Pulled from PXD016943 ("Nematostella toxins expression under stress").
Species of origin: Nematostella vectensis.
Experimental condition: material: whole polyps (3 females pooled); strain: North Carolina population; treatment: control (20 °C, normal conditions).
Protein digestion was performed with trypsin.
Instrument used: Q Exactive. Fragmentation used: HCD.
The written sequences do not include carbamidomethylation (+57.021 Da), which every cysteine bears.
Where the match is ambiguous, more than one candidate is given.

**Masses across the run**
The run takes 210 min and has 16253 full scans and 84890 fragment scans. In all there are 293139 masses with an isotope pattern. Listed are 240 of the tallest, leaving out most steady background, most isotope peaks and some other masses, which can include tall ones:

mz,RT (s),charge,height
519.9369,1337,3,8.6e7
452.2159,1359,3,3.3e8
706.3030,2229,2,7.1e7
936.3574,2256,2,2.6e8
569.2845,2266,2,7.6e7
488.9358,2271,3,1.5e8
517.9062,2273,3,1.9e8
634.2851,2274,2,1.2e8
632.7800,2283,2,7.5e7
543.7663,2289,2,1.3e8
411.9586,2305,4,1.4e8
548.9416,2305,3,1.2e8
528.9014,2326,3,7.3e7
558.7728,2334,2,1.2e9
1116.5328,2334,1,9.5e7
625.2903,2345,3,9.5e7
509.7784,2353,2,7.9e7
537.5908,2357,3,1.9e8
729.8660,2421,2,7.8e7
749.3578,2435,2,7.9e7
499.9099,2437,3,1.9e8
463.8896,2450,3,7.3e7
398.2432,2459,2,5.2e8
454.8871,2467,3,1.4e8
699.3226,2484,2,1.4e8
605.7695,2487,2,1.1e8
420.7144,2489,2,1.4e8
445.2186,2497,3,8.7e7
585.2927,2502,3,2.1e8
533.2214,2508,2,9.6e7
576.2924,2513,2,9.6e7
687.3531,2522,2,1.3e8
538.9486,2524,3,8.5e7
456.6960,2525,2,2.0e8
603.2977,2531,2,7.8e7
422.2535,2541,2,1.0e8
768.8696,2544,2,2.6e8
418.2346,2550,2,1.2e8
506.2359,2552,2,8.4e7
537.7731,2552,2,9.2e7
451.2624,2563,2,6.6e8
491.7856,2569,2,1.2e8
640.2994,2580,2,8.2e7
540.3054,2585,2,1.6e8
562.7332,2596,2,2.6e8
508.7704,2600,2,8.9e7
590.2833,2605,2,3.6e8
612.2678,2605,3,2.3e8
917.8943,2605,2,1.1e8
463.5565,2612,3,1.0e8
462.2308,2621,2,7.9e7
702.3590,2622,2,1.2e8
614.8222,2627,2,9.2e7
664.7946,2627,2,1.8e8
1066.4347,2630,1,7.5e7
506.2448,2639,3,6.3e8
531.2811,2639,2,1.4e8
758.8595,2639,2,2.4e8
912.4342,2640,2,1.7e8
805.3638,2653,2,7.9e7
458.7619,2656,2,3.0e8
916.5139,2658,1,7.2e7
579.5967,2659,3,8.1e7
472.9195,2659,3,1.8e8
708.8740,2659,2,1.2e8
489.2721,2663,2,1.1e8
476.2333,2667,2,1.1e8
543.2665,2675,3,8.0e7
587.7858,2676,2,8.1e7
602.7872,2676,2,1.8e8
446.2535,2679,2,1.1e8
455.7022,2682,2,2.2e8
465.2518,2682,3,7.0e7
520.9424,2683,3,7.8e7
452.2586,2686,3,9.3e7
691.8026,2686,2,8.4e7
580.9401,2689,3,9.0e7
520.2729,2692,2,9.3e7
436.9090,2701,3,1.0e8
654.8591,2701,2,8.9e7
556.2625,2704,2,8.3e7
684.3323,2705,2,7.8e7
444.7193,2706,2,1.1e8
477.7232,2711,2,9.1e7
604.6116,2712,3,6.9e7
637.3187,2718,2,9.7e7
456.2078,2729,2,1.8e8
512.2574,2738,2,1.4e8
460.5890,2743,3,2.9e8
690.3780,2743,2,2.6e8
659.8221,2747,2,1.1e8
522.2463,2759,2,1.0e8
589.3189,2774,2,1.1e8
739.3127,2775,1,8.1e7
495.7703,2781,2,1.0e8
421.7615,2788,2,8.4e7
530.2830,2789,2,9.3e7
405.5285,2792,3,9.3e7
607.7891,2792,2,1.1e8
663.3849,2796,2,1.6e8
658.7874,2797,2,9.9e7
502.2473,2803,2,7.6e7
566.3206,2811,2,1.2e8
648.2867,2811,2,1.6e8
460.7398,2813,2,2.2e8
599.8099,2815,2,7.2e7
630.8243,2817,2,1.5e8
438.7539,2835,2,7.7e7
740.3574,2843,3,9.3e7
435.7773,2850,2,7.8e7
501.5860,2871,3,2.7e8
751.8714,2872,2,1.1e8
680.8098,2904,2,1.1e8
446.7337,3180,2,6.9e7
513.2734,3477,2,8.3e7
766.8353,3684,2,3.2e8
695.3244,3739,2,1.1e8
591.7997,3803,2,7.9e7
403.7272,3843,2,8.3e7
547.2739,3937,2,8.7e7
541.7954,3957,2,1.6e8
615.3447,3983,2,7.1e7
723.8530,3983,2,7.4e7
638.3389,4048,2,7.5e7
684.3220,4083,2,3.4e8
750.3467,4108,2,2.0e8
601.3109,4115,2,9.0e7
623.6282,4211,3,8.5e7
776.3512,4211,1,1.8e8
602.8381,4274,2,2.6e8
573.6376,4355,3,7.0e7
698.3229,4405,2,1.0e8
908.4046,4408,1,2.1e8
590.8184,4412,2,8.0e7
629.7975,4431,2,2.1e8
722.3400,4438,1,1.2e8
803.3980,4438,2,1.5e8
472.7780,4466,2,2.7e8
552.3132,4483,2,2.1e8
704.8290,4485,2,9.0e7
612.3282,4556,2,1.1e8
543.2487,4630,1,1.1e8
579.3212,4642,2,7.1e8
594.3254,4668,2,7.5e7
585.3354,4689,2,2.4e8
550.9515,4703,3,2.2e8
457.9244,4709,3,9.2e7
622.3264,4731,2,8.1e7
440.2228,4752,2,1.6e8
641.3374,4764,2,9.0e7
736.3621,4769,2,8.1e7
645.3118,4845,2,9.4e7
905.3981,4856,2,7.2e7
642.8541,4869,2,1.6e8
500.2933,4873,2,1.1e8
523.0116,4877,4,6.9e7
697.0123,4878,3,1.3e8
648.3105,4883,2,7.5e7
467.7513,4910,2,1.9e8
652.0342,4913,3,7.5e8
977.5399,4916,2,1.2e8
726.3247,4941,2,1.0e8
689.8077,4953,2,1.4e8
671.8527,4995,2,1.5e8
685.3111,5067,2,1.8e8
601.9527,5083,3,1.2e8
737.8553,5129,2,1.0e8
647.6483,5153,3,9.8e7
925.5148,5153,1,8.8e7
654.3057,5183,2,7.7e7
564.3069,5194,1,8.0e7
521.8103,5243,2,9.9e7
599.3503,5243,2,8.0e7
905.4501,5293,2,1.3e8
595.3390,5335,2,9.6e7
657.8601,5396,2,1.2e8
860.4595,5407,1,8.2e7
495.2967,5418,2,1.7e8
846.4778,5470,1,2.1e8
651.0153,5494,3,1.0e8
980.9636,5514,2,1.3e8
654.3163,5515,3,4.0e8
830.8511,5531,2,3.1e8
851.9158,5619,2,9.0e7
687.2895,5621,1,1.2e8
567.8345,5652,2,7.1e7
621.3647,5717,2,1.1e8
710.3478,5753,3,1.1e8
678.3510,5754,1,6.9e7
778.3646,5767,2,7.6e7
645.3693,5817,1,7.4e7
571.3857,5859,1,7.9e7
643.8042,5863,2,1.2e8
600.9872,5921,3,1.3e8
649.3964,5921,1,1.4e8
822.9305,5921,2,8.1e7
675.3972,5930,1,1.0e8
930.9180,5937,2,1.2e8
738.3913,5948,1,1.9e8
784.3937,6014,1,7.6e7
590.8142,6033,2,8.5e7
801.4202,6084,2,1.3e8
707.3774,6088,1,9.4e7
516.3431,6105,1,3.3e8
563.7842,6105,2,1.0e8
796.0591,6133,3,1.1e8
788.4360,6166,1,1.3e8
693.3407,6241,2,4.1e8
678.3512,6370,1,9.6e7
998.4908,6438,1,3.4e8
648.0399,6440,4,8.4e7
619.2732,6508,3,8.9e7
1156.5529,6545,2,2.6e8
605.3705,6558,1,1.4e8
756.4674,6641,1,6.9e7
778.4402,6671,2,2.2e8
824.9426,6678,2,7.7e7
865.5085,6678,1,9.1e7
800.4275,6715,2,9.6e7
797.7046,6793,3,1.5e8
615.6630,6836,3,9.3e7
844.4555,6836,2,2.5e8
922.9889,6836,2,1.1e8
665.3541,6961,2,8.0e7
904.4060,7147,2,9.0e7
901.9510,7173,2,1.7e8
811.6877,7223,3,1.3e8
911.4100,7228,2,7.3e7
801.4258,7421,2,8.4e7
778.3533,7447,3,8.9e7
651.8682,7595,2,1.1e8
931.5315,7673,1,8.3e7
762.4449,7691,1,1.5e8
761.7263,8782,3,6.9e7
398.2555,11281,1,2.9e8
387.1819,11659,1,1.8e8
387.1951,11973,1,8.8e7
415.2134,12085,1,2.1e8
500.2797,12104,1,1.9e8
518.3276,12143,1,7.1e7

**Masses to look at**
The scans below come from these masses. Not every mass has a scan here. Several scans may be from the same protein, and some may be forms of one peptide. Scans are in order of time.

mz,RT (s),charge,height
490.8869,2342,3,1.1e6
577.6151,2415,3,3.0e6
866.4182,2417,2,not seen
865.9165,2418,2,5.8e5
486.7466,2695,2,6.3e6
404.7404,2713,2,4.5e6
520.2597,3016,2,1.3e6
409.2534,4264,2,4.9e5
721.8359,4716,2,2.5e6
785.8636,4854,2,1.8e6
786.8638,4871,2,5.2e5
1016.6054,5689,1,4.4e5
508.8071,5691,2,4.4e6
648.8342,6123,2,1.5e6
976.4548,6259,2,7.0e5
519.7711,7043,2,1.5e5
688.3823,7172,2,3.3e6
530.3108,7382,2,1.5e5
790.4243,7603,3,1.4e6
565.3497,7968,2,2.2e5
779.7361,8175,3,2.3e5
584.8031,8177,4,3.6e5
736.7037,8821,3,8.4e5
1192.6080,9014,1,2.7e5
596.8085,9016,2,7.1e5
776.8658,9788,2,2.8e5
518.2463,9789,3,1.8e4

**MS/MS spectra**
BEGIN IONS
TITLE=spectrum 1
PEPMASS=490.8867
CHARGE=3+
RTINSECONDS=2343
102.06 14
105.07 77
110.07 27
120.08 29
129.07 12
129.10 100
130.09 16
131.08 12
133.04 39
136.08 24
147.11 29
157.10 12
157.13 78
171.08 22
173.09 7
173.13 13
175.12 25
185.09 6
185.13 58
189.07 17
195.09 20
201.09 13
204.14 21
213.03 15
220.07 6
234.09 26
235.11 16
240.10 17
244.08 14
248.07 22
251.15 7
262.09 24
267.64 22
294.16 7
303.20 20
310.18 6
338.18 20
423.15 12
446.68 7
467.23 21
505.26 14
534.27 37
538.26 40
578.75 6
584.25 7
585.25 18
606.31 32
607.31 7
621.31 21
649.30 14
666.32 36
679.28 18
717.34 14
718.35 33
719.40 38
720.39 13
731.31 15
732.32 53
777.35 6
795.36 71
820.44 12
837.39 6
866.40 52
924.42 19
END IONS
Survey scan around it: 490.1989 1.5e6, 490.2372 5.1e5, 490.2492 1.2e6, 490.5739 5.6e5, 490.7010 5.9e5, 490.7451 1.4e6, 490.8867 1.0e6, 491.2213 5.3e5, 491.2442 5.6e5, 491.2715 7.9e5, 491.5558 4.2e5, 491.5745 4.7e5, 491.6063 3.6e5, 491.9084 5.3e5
Peak labels:
129.10  y1-H2O
130.09  y1-NH3
133.04  C(cam) immonium
147.11  y1
173.13  a2
621.31  y4
679.28  y11(2+)
837.39  y6
924.42  y7
Leading candidate: ISDACSTDCKWK
P(correct): 85%
Protein: Uncharacterized protein (NEMVEDRAFT_v1g248894, A8DVA3)

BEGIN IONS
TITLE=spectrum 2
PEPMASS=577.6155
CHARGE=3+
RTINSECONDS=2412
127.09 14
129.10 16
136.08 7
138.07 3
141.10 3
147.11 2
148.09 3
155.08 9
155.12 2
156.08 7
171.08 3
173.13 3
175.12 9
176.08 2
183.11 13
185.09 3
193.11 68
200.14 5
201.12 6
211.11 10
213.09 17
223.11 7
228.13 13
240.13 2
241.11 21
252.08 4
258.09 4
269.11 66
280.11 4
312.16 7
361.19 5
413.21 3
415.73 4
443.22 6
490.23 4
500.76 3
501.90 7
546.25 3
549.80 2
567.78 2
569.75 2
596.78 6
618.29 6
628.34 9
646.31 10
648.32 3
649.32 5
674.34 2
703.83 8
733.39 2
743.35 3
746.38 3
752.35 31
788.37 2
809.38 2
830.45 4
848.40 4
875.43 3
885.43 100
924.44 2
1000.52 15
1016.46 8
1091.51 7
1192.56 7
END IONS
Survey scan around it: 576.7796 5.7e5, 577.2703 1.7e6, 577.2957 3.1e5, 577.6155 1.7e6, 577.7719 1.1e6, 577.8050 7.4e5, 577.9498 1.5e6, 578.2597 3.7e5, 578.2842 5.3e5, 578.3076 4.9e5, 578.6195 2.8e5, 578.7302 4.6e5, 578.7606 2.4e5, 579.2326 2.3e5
Peak labels:
175.12  y1
200.14  a2
211.11  b2-NH3
228.13  b2
312.16  PDV internal
361.19  y3
413.21  PDVT internal
490.23  y4
501.90  y13(3+)
546.25  y9(2+)
596.78  y10(2+)
618.29  y5
646.31  y11(2+)
703.83  y12(2+)
743.35  y13-H2O(2+)
746.38  y6
752.35  y13(2+)
809.38  y14(2+)
875.43  y7
1091.51  y9
1192.56  y10
Leading candidate: INPDVTSEEKQEGER
P(correct): 99%
Protein: Long-chain-fatty-acid--CoA ligase (NEMVEDRAFT_v1g239941, A7RQC0)

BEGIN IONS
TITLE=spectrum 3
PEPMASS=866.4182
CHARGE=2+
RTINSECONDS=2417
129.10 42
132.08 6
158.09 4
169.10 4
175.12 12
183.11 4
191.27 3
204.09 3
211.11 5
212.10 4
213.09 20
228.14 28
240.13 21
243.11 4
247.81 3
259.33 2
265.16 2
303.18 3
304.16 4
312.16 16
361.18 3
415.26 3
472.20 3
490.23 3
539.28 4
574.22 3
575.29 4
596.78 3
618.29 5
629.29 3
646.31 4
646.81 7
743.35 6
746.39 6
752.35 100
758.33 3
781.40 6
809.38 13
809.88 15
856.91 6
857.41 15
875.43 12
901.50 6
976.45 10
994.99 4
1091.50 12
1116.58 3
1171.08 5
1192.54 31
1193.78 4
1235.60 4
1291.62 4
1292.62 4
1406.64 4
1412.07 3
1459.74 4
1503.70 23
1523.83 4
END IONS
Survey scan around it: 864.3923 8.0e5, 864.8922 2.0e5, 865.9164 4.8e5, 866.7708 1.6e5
Peak labels:
158.09  y1-NH3
175.12  y1
211.11  b2-NH3
212.10  NP internal
213.09  PD internal
228.14  b2
304.16  y2
312.16  PDV internal
361.18  y3
490.23  y4
539.28  b5
596.78  y10(2+)
618.29  y5
646.31  y11(2+)
646.81  y11(2+) iso1
743.35  y13-H2O(2+)
746.39  y6
752.35  y13(2+)
809.38  y14(2+)
809.88  y14(2+) iso1
856.91  precursor-H2O(2+)
857.41  precursor-NH3(2+)
875.43  y7
1091.50  y9
1192.54  y10
1291.62  y11
1292.62  y11 iso1
1406.64  y12
1503.70  y13
Leading candidate: INPDVTSEEKQEGER with an M+1 precursor
P(correct): 99%
Protein: Long-chain-fatty-acid--CoA ligase (NEMVEDRAFT_v1g239941, A7RQC0)

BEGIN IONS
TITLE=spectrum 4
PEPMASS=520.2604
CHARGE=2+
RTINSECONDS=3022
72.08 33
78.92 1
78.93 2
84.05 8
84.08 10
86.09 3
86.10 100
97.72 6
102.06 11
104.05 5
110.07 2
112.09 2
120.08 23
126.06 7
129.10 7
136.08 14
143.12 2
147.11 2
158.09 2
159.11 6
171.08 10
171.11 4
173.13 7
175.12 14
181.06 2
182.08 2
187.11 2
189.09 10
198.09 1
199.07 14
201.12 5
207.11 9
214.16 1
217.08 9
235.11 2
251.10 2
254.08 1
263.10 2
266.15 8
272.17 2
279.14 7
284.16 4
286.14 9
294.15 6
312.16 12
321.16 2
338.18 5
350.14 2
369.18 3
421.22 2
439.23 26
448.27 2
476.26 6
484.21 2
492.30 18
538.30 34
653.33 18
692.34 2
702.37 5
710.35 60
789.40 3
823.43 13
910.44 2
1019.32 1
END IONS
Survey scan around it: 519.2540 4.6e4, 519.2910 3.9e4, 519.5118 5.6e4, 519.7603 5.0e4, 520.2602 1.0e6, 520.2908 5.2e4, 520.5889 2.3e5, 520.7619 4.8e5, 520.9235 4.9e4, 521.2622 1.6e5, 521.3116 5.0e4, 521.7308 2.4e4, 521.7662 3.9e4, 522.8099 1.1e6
Peak labels:
72.08  V immonium
84.05  E-H2O immonium
86.10  L/I immonium
102.06  a1
112.09  R-NH3 immonium
136.08  Y immonium
143.12  LG-CO internal
158.09  y1-NH3
171.11  LG internal
173.13  SL-CO internal
175.12  y1
189.09  a2
199.07  b2-H2O
201.12  SL internal
217.08  b2
286.14  LGD internal
312.16  b3-H2O
321.16  y2-NH3
338.18  y2
369.18  b4-H2O
421.22  y3-H2O
439.23  y3
484.21  b5-H2O
538.30  y4
653.33  y5
692.34  y6-H2O
710.35  y6
823.43  y7
Leading candidate: ESLGDVTYR
P(correct): 99%
Protein: Uncharacterized protein (NEMVEDRAFT_v1g248894, A8DVA3)

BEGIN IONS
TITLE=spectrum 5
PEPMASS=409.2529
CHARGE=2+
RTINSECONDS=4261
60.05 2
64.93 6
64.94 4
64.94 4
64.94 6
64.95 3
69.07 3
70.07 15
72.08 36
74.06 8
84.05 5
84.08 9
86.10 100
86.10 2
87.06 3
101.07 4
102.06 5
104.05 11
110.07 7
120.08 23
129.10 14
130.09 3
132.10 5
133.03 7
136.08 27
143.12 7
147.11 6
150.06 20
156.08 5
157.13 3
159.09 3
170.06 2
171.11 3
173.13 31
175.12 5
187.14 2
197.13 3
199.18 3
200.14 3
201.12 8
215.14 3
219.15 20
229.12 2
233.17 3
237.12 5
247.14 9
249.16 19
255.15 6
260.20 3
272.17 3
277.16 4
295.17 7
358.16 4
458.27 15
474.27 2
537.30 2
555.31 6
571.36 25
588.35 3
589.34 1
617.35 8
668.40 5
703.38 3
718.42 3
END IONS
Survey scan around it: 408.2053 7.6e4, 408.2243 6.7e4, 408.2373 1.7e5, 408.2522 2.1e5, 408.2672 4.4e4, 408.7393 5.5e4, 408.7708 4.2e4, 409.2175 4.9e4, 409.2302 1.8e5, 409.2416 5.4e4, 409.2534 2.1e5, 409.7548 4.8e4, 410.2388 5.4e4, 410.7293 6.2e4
Peak labels:
60.05  S immonium
70.07  P immonium
72.08  V immonium
86.10  L/I immonium
120.08  F immonium
173.13  IS-CO internal
175.12  y1
197.13  VP internal
201.12  IS internal
219.15  a2
247.14  b2
255.15  y2-NH3
272.17  y2
458.27  y4
571.36  y5
718.42  y6
Leading candidate: VFISVPR
P(correct): 70%
Protein: Long-chain-fatty-acid--CoA ligase (NEMVEDRAFT_v1g239941, A7RQC0), if the peptide is right

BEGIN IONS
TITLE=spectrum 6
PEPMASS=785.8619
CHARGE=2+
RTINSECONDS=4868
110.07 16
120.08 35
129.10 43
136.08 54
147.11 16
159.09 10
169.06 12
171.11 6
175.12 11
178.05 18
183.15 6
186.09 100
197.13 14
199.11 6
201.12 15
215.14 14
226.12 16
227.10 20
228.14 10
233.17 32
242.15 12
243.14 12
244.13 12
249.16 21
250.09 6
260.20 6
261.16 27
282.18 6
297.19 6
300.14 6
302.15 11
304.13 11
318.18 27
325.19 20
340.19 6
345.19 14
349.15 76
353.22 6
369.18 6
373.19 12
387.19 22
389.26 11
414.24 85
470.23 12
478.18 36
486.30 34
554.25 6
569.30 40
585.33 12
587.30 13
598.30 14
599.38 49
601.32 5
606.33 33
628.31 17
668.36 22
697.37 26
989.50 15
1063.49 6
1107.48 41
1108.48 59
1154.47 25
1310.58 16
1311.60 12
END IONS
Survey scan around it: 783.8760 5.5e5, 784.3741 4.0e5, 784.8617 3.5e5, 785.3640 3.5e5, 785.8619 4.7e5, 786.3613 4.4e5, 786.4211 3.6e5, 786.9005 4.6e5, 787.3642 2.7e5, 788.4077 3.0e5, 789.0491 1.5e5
Peak labels:
120.08  F immonium
129.10  y1-H2O
147.11  y1
233.17  a2
261.16  b2
318.18  b3
1154.47  y10
Leading candidate: LFGVSENQMDDSTK
P(correct): 55%
Protein: Wiskott-Aldrich syndrome protein (NEMVEDRAFT_v1g241376, A7RXK9), if the peptide is right

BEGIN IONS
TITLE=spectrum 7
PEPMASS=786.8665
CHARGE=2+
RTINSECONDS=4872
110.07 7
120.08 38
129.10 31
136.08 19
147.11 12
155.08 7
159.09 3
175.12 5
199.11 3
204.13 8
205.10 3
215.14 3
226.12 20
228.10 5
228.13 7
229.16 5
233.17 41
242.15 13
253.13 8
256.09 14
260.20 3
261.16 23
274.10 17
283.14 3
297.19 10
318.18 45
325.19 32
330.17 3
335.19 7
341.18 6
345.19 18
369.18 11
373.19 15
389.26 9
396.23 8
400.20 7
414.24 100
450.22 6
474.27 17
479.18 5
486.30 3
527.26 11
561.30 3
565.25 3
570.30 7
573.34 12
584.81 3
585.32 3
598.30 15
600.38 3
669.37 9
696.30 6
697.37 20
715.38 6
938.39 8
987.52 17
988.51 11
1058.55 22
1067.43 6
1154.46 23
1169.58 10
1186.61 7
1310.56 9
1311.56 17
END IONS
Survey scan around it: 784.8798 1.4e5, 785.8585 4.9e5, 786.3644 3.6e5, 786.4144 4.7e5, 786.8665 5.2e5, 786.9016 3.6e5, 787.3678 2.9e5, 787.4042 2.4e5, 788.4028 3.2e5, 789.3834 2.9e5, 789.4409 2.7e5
Peak labels:
120.08  F immonium
129.10  y1-H2O
147.11  y1
233.17  a2
261.16  b2
318.18  b3
335.19  y3
450.22  y4
565.25  y5
696.30  y6
938.39  y8
1067.43  y9
1154.46  y10
1310.56  y12
1311.56  y12 iso1
Leading candidate: LFGVSENQMDDSTK with an M+2 precursor
P(correct): 99%
Protein: Wiskott-Aldrich syndrome protein (NEMVEDRAFT_v1g241376, A7RXK9)

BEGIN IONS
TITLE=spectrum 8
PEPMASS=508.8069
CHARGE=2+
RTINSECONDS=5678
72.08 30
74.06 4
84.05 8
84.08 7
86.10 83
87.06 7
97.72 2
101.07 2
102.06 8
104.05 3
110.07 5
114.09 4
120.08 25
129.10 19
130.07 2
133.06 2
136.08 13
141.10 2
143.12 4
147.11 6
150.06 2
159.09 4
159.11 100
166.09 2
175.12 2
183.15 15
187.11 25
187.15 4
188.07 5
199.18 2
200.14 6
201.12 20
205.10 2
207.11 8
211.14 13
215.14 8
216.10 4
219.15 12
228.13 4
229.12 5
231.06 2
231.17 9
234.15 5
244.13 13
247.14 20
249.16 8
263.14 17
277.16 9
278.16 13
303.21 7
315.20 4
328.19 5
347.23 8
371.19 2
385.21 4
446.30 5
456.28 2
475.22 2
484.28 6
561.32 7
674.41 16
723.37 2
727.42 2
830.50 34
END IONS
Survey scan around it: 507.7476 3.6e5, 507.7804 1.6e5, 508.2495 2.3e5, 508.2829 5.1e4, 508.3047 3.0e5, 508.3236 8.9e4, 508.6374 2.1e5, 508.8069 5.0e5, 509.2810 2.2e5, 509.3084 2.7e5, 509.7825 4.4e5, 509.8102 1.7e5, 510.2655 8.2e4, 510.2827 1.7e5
Peak labels:
72.08  V immonium
84.08  K-NH3 immonium
86.10  L/I immonium
129.10  y1-H2O
147.11  y1
159.11  a2
187.11  b2
201.12  LS internal
229.12  LD internal
234.15  y2
244.13  b3
328.19  VLD internal
347.23  y3
385.21  GVLD internal
446.30  y4
456.28  b5
561.32  y5
674.41  y6
830.50  y8
Leading candidate: SVGVLDVLSK
P(correct): 99%
Protein: Uncharacterized protein (NEMVEDRAFT_v1g248894, A8DVA3)

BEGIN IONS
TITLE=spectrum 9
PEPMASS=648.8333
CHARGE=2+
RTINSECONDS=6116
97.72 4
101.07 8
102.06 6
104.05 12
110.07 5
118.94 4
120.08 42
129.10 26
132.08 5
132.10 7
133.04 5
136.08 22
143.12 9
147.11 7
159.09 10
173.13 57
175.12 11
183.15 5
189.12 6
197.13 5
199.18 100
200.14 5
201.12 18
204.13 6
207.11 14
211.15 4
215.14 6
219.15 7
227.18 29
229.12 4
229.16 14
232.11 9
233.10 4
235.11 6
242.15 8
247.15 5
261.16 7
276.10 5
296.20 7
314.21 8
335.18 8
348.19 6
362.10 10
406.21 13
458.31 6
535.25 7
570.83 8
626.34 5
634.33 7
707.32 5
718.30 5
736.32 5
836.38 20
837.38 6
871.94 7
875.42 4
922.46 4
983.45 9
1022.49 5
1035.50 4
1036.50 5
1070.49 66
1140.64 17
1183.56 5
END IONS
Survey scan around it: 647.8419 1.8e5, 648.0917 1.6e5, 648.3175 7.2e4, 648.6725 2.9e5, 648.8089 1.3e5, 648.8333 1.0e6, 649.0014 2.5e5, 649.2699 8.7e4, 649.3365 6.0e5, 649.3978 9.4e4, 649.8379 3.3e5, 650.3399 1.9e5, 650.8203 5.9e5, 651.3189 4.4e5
Peak labels:
102.06  E immonium
104.05  M immonium
120.08  F immonium
129.10  y1-H2O
147.11  y1
173.13  IS-CO internal
199.18  a2
201.12  IS internal
204.13  y2
207.11  SF-CO internal
227.18  b2
229.12  VE internal
235.11  SF internal
296.20  b3-H2O
314.21  b3
335.18  y3
348.19  ISF internal
406.21  y4
535.25  y5
634.33  y6
836.38  y8
983.45  y9
1070.49  y10
Leading candidate: IISFSDVEAMGK
P(correct): 99%
Protein: Long-chain-fatty-acid--CoA ligase (NEMVEDRAFT_v1g239941, A7RQC0)

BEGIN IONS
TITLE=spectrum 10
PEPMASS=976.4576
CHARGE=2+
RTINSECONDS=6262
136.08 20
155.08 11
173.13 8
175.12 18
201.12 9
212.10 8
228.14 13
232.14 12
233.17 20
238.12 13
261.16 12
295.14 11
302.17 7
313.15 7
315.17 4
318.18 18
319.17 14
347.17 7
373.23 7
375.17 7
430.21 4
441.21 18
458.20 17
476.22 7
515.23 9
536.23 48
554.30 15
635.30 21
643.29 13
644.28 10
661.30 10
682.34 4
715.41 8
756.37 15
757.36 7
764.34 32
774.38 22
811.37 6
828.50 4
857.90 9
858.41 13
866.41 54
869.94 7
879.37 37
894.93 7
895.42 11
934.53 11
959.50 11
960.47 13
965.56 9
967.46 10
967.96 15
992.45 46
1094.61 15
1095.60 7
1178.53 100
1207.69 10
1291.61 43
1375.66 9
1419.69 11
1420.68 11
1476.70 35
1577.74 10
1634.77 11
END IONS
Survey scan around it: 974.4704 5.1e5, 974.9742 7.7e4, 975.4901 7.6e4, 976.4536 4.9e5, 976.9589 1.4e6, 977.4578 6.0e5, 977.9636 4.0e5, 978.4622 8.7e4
Peak labels:
136.08  Y immonium
155.08  GP internal
175.12  y1
212.10  GPG internal
232.14  y2
313.15  GPGT internal
319.17  y3
347.17  a4
375.17  b4
441.21  PGTGQ internal
458.20  b5-H2O
476.22  b5
515.23  b6-H2O
536.23  y5
635.30  y6
643.29  b7-H2O
661.30  b7
756.37  b8-H2O
757.36  b8-NH3
764.34  y7
774.38  b8
857.90  y16-NH3(2+)
858.41  y16-NH3(2+) iso1
866.41  y16(2+)
879.37  y8
894.93  y17(2+)
967.46  precursor-H2O(2+)
967.96  precursor-H2O(2+) iso1
992.45  y9
1178.53  y10
1291.61  y11
1419.69  y12
1476.70  y13
1577.74  y14
1634.77  y15
Leading candidate: YGPGTGQIWLDEVGCSGR
P(correct): 99%
Protein: SRCR domain-containing protein (NEMVEDRAFT_v1g60847, A7RVH4)

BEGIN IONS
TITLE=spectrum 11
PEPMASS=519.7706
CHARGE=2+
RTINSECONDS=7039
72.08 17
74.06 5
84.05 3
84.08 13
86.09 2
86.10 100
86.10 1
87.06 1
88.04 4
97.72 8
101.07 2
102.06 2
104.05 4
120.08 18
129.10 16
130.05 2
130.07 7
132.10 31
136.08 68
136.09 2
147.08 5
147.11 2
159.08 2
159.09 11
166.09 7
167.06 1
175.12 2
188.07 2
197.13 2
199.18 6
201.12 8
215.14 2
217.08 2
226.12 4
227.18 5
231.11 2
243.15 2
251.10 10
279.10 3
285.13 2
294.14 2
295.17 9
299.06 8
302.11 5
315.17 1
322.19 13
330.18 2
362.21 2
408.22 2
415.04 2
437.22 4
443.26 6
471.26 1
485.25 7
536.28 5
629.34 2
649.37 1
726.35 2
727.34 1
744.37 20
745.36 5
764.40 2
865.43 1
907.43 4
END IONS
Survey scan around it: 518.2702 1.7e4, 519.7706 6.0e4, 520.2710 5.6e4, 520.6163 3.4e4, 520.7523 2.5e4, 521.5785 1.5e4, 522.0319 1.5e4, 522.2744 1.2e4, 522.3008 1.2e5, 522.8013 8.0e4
Peak labels:
84.08  K-NH3 immonium
86.10  L/I immonium
87.06  N immonium
88.04  D immonium
132.10  y1
136.08  Y immonium
159.09  W immonium
201.12  SI internal
226.12  b2-NH3
243.15  b2
251.10  DY-CO internal
279.10  DY internal
295.17  y2
302.11  WD internal
315.17  NSI internal
330.18  b3
443.26  b4
629.34  b5
726.35  b6-H2O
727.34  b6-NH3
744.37  b6
907.43  b7
Leading candidate: KNSIWDYL
P(correct): 99%
Protein: Long-chain-fatty-acid--CoA ligase (NEMVEDRAFT_v1g239941, A7RQC0)

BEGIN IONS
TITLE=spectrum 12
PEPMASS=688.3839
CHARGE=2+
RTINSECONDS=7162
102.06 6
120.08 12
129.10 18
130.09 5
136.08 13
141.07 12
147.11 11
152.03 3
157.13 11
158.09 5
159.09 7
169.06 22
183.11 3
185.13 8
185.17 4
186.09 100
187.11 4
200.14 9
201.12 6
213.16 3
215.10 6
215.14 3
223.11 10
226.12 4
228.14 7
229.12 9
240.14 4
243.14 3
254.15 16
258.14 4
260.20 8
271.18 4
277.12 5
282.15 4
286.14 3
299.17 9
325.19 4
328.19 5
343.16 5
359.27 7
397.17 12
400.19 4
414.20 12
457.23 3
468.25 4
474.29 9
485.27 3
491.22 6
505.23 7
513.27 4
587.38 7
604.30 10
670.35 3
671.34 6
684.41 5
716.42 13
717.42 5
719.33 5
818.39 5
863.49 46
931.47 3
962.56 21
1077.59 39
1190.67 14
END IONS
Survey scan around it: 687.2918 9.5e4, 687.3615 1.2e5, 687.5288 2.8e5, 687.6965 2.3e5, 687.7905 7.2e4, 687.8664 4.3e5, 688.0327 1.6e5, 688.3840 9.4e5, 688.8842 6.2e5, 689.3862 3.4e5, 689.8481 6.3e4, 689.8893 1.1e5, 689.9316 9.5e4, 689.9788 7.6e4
Peak labels:
102.06  E immonium
120.08  F immonium
129.10  y1-H2O
130.09  y1-NH3
147.11  y1
158.09  a2
169.06  b2-NH3
185.17  VI-CO internal
186.09  b2
187.11  DV-CO internal
200.14  NI-CO internal
201.12  ID-CO internal
213.16  VI internal
215.10  DV internal
215.14  EL-CO internal
228.14  NI internal
229.12  ID internal
243.14  EL internal
260.20  y2
271.18  a3
277.12  FE internal
282.15  b3-NH3
299.17  b3
328.19  IDV internal
343.16  NID internal
359.27  y3
397.17  b4-NH3
414.20  b4
457.23  ELDV internal
474.29  y4
485.27  a5
491.22  DVFE internal
505.23  FELD internal
513.27  b5
587.38  y5
716.42  y6
863.49  y7
962.56  y8
1077.59  y9
1190.67  y10
Leading candidate: ANIDVFELDVIK
P(correct): 99%
Protein: Uncharacterized protein (NEMVEDRAFT_v1g248894, A8DVA3)

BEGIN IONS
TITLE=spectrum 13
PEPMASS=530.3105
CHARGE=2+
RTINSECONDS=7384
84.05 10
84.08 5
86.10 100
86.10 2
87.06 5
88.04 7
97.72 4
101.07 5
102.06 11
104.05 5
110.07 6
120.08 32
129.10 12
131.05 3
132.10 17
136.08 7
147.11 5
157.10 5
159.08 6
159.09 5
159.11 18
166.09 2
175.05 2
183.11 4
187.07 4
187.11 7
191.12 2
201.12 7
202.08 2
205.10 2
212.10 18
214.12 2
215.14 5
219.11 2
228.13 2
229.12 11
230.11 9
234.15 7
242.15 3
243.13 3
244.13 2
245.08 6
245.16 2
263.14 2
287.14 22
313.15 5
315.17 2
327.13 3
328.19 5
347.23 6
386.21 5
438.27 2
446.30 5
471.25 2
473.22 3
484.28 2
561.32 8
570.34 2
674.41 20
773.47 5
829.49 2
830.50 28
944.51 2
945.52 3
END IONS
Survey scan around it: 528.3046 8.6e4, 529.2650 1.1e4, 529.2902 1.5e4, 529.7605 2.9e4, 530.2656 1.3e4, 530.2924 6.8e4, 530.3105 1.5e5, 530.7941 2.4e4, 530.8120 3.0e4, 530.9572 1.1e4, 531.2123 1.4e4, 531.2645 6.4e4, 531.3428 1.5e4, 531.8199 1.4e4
Compared with scan 8, the neutral mass is about 43.01 Da heavier. Recurring here: scan 8's y1, y2, y3, y4, y5, y6 and y8. Moved by the same mass: that scan's b2 to 230.11, b3 to 287.14.
Peak labels:
84.08  K-NH3 immonium
86.10  L/I immonium
88.04  D immonium
129.10  y1-H2O
131.05  b1
147.11  y1
157.10  VG internal
183.11  LS-H2O internal
201.12  LS internal
212.10  b2-H2O
229.12  LD internal
230.11  b2
234.15  y2
287.14  b3
328.19  VLD internal
347.23  y3
386.21  b4
446.30  y4
561.32  y5
674.41  y6
773.47  y7
830.50  y8
Leading candidate: [Carbamyl]-SVGVLDVLSK
P(correct): 90%
Protein: Uncharacterized protein (NEMVEDRAFT_v1g248894, A8DVA3)

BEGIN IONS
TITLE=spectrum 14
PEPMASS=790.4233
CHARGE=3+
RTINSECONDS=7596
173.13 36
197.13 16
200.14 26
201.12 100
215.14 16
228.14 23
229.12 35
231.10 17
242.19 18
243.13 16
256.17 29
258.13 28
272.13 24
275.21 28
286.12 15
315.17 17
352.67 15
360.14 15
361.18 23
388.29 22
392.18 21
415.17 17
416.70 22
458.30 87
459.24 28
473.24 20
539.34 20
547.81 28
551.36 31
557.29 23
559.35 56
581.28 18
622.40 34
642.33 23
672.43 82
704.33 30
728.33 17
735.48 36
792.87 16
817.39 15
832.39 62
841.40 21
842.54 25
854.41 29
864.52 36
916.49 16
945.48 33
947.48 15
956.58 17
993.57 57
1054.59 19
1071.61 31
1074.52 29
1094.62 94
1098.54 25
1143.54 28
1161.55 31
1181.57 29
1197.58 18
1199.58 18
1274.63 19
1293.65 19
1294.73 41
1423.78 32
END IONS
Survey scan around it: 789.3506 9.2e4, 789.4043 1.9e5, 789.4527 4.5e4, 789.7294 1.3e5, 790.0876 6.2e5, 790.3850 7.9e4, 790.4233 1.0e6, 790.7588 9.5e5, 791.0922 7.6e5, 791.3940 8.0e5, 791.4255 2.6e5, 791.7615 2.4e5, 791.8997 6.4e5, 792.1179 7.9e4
Peak labels:
201.12  a2
229.12  b2
242.19  y2-H2O
392.18  b3
458.30  y4
559.35  y5
642.33  b5
672.43  y6
792.87  b14(2+)
842.54  y8
854.41  b7
947.48  b17-H2O(2+)
956.58  y9
1054.59  y10-NH3
1071.61  y10
1098.54  b9
1181.57  b10-H2O
1199.58  b10
Leading candidate: DIYLHPDPFTVDNGLLTPTLK
P(correct): 99%
Protein: Long-chain-fatty-acid--CoA ligase (NEMVEDRAFT_v1g239941, A7RQC0)

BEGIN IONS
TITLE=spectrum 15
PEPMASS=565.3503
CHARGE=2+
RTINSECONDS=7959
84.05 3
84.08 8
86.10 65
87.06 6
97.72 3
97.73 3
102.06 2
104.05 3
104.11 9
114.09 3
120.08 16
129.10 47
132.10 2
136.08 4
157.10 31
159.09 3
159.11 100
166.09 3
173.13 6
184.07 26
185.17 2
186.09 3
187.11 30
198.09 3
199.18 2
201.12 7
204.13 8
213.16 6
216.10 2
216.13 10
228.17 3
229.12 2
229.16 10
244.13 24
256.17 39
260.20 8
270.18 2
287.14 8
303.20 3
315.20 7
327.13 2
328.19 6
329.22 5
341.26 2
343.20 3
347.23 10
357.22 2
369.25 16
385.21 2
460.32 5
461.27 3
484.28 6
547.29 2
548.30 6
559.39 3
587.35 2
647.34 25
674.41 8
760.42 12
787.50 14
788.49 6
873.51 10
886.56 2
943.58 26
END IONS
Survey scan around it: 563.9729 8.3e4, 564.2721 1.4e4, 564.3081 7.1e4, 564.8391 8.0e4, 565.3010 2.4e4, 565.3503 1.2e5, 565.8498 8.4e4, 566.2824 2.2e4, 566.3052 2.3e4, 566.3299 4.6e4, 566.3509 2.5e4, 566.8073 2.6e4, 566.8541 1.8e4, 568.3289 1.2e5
Relative to scan 8, the neutral mass is about 113.09 Da heavier. The peaks in common include scan 8's b2 and b3. Moved by the same mass: scan 8's y1 to 260.20 (y2 here), y2 to 347.23 (y3 here), y3 to 460.32 (y4 here), y4 to 559.39 (y5 here), y5 to 674.41 (y6 here).
Peak labels:
84.08  K-NH3 immonium
86.10  L/I immonium
114.09  y1-H2O
129.10  VG-CO internal
132.10  y1
157.10  VG internal
159.11  a2
173.13  LS-CO internal
185.17  VL-CO internal
187.11  b2
201.12  LS internal
213.16  VL internal
216.13  a3
229.12  LD internal
244.13  b3
256.17  VGV internal
260.20  y2
270.18  GVL internal
315.20  a4
328.19  VLD internal
329.22  y3-H2O
343.20  b4
347.23  y3
369.25  VGVL internal
385.21  GVLD internal
460.32  y4
559.39  y5
674.41  y6
787.50  y7
886.56  y8
943.58  y9
Leading candidate: SVGVLDVLSKL
P(correct): 99%
Protein: Uncharacterized protein (NEMVEDRAFT_v1g248894, A8DVA3)

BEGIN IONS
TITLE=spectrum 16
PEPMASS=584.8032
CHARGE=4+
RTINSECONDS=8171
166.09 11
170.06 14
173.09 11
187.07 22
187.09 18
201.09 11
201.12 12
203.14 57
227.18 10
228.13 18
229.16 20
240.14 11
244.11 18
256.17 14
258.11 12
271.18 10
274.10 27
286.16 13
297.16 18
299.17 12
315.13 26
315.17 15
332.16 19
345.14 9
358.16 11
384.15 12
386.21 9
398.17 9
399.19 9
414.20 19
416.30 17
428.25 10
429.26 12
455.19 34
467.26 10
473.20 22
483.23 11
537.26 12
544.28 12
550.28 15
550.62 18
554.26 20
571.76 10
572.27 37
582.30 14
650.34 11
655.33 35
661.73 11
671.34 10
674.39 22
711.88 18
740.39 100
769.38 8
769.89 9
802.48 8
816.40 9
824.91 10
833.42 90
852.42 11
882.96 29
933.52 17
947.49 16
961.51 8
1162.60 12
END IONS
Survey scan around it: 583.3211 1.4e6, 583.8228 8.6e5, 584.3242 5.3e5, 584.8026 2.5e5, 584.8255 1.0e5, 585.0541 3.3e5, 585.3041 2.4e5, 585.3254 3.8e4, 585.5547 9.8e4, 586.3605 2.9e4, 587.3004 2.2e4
Peak labels:
187.07  AD internal
228.13  AGV internal
244.11  WG internal
256.17  GVV internal
258.11  ADA internal
274.10  b3
286.16  VW internal
299.17  AAGV internal
315.13  DAAG internal
345.14  b4
398.17  b5-H2O
416.30  y3
455.19  b6-H2O
467.26  y7(2+)
473.20  b6
544.28  a7
554.26  b7-H2O
572.27  b7
655.33  y10(2+)
671.34  b8
674.39  y5
711.88  y11(2+)
740.39  y12(2+)
802.48  y6
824.91  y13-NH3(2+)
833.42  y13(2+)
882.96  y14(2+)
933.52  y7
1162.60  y9
Leading candidate: SADAAGVVWGLFNDMKEELRK
P(correct): 99%
Protein: Uncharacterized protein (NEMVEDRAFT_v1g248894, A8DVA3)

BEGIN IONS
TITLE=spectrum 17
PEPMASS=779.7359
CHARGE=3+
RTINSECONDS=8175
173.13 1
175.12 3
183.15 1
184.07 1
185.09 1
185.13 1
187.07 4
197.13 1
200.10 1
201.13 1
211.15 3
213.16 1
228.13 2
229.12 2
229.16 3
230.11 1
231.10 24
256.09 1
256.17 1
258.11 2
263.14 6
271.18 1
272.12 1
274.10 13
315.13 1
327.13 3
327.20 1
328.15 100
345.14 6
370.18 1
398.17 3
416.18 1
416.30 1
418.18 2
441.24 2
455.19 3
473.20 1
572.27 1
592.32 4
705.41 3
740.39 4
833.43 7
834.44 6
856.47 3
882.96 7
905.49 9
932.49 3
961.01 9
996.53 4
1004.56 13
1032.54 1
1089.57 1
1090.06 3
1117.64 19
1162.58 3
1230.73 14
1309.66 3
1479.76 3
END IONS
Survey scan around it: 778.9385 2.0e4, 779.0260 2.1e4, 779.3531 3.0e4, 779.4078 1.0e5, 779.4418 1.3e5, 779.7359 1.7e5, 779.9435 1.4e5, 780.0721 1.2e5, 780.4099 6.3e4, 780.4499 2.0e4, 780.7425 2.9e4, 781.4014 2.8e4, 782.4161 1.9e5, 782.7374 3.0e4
Peak labels:
200.10  AAG internal
228.13  AGV internal
256.09  b3-H2O
256.17  GVV internal
258.11  ADA internal
274.10  b3
315.13  DAAG internal
327.13  b4-H2O
327.20  AGVV internal
345.14  b4
398.17  b5-H2O
416.18  b5
416.30  y3
455.19  b6-H2O
473.20  b6
572.27  b7
740.39  y12(2+)
833.43  y13(2+)
882.96  y14(2+)
932.49  y15(2+)
961.01  y16(2+)
996.53  y17(2+)
1162.58  y9
1309.66  y10
1479.76  y12
Leading candidate: SADAAGVVWGLFNDMKEELRK with an M+1 precursor
P(correct): 99%
Protein: Uncharacterized protein (NEMVEDRAFT_v1g248894, A8DVA3)

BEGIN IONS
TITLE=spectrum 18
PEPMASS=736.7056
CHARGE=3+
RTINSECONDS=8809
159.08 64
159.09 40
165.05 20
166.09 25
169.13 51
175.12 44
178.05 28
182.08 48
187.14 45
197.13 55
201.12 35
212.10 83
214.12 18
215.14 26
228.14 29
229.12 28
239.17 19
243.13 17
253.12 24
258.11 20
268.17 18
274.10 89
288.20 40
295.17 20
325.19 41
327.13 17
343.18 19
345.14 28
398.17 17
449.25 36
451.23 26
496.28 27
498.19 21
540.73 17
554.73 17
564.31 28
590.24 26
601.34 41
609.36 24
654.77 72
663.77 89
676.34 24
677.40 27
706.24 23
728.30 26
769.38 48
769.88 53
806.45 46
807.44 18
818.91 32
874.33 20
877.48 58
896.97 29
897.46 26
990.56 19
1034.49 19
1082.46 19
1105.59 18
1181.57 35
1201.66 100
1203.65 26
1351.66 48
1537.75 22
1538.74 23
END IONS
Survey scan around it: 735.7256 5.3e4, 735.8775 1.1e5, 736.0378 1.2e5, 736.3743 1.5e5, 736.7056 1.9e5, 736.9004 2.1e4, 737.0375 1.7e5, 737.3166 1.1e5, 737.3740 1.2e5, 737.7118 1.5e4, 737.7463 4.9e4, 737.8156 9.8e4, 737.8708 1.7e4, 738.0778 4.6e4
Against scan 16, this peptide measures about 128.09 Da lighter. Recurring here: scan 16's b3 and b4. Shifted by that mass, divided by the ion's charge: that scan's y3 to 288.20 (y2 here), y9 to 1034.49 (y8 here), y12(2+) to 676.34 (y11(2+) here), y13(2+) to 769.38 (y12(2+) here), y14(2+) to 818.91 (y13(2+) here).
Peak labels:
159.08  b2
159.09  W immonium
175.12  y1
258.11  ADA internal
274.10  b3
288.20  y2
327.13  b4-H2O
343.18  VWG internal
345.14  b4
398.17  b5-H2O
676.34  y11(2+)
769.38  y12(2+)
769.88  y12(2+) iso1
818.91  y13(2+)
896.97  y15(2+)
1034.49  y8
1181.57  y9
1351.66  y11
1537.75  y12
1538.74  y12 iso1
Leading candidate: SADAAGVVWGLFNDMKEELR
P(correct): 99%
Protein: Uncharacterized protein (NEMVEDRAFT_v1g248894, A8DVA3)

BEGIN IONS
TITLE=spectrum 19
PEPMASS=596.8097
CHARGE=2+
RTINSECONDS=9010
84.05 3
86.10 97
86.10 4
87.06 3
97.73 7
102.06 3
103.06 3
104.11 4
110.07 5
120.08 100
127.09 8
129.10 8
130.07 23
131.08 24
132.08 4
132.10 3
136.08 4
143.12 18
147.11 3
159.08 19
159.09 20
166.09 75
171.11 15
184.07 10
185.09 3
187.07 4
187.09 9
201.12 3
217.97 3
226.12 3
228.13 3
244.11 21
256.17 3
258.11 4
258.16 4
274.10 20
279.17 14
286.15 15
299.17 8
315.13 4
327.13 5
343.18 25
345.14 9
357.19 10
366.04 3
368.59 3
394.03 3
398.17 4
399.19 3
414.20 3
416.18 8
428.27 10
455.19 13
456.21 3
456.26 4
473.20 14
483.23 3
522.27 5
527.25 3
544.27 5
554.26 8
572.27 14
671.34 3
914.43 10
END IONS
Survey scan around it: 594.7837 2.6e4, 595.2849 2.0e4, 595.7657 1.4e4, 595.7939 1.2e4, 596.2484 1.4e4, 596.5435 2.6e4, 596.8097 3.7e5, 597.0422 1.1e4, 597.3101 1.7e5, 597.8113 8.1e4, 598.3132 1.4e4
Against scan 18, this peptide measures about 1015.49 Da lighter. Recurring here: that scan's b2, b3 and b4. Shifted by that mass: that scan's y9 to 166.09 (y1 here).
Peak labels:
86.10  L/I immonium
120.08  F immonium
131.08  a2
143.12  GL-CO internal
159.08  b2
159.09  W immonium
166.09  y1
171.11  GL internal
187.07  AD internal
228.13  AGV internal
244.11  WG internal
256.17  GVV internal
258.11  ADA internal
258.16  VW-CO internal
274.10  b3
279.17  y2
286.15  VW internal
299.17  AAGV internal
315.13  DAAG internal
327.13  b4-H2O
343.18  VWG internal
345.14  b4
357.19  WGL internal
398.17  b5-H2O
416.18  b5
455.19  b6-H2O
456.26  VWGL internal
473.20  b6
522.27  y4
544.27  a7
554.26  b7-H2O
572.27  b7
671.34  b8
914.43  b10
Leading candidate: SADAAGVVWGLF
P(correct): 99%
Protein: Uncharacterized protein (NEMVEDRAFT_v1g248894, A8DVA3)

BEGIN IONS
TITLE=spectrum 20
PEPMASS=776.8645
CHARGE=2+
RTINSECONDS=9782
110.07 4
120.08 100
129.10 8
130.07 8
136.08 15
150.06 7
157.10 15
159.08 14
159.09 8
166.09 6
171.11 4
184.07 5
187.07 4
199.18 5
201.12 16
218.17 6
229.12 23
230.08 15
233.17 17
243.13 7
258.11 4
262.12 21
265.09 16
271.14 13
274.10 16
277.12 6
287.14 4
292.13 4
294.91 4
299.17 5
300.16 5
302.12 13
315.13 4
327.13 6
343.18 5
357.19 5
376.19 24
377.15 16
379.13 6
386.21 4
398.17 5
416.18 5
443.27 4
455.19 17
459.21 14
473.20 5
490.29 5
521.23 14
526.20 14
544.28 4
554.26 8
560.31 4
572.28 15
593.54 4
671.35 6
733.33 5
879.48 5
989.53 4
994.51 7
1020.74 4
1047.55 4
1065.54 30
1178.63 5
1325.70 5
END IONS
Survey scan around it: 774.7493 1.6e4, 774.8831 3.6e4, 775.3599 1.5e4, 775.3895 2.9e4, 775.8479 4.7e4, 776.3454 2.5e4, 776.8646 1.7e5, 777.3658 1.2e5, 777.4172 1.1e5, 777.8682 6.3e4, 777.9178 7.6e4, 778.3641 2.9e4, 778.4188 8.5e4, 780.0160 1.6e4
Relative to scan 19, this peptide measures about 360.11 Da heavier. Recurring here: that scan's b2, b3, b5, b6, b7 and b8. Shifted by that mass: scan 19's y1 to 526.20 (y4 here).
Peak labels:
120.08  F immonium
150.06  y1
159.08  b2
159.09  W immonium
258.11  ADA internal
265.09  y2
274.10  b3
299.17  AAGV internal
315.13  DAAG internal
327.13  b4-H2O
343.18  VWG internal
357.19  WGL internal
377.15  FND internal
379.13  y3
398.17  b5-H2O
416.18  b5
455.19  b6-H2O
473.20  b6
526.20  y4
554.26  b7-H2O
572.28  b7
671.35  b8
Leading candidate: SADAAGVVWGLFNDM
P(correct): 99%
Protein: Uncharacterized protein (NEMVEDRAFT_v1g248894, A8DVA3)

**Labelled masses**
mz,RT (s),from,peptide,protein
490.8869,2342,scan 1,ISDACSTDCKWK,Uncharacterized protein (A8DVA3)
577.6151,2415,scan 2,INPDVTSEEKQEGER,Long-chain-fatty-acid--CoA ligase (A7RQC0)
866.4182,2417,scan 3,INPDVTSEEKQEGER with an M+1 precursor,Long-chain-fatty-acid--CoA ligase (A7RQC0)
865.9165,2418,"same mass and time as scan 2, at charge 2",INPDVTSEEKQEGER,Long-chain-fatty-acid--CoA ligase (A7RQC0)
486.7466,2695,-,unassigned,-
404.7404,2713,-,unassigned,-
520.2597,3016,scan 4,ESLGDVTYR,Uncharacterized protein (A8DVA3)
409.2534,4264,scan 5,VFISVPR (uncertain),"Long-chain-fatty-acid--CoA ligase (A7RQC0), if the peptide is right"
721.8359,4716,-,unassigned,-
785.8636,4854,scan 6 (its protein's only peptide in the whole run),LFGVSENQMDDSTK (uncertain),"Wiskott-Aldrich syndrome protein (A7RXK9), if the peptide is right (rests on one peptide)"
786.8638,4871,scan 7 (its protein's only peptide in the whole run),LFGVSENQMDDSTK with an M+2 precursor,Wiskott-Aldrich syndrome protein (A7RXK9) (rests on one peptide)
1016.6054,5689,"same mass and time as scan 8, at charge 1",SVGVLDVLSK,Uncharacterized protein (A8DVA3)
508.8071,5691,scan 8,SVGVLDVLSK,Uncharacterized protein (A8DVA3)
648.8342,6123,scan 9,IISFSDVEAMGK,Long-chain-fatty-acid--CoA ligase (A7RQC0)
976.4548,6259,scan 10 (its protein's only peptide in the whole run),YGPGTGQIWLDEVGCSGR,SRCR domain-containing protein (A7RVH4) (rests on one peptide)
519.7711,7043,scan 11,KNSIWDYL,Long-chain-fatty-acid--CoA ligase (A7RQC0)
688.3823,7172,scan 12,ANIDVFELDVIK,Uncharacterized protein (A8DVA3)
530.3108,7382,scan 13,[Carbamyl]-SVGVLDVLSK,Uncharacterized protein (A8DVA3)
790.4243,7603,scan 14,DIYLHPDPFTVDNGLLTPTLK,Long-chain-fatty-acid--CoA ligase (A7RQC0)
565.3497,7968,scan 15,SVGVLDVLSKL,Uncharacterized protein (A8DVA3)
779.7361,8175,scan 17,SADAAGVVWGLFNDMKEELRK with an M+1 precursor,Uncharacterized protein (A8DVA3)
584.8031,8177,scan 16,SADAAGVVWGLFNDMKEELRK,Uncharacterized protein (A8DVA3)
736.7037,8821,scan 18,SADAAGVVWGLFNDMKEELR,Uncharacterized protein (A8DVA3)
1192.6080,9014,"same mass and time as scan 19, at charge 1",SADAAGVVWGLF,Uncharacterized protein (A8DVA3)
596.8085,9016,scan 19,SADAAGVVWGLF,Uncharacterized protein (A8DVA3)
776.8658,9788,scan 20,SADAAGVVWGLFNDM,Uncharacterized protein (A8DVA3)
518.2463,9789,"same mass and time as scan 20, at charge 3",SADAAGVVWGLFNDM,Uncharacterized protein (A8DVA3)

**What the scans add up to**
- Scans 1, 4, 8, 12, 13, 15, 16, 17, 18, 19 and 20: 9 peptides of Uncharacterized protein (NEMVEDRAFT_v1g248894, A8DVA3). These scans cover residues 4-14, 29-37, 40-60 and 64-87 of its 138 residues.
- Scans 2, 3, 9, 11 and 14: 4 peptides of Long-chain-fatty-acid--CoA ligase (NEMVEDRAFT_v1g239941, A7RQC0). These scans cover residues 213-227, 232-243, 397-404 and 612-632 of its 655 residues. Scan 5 may belong here too.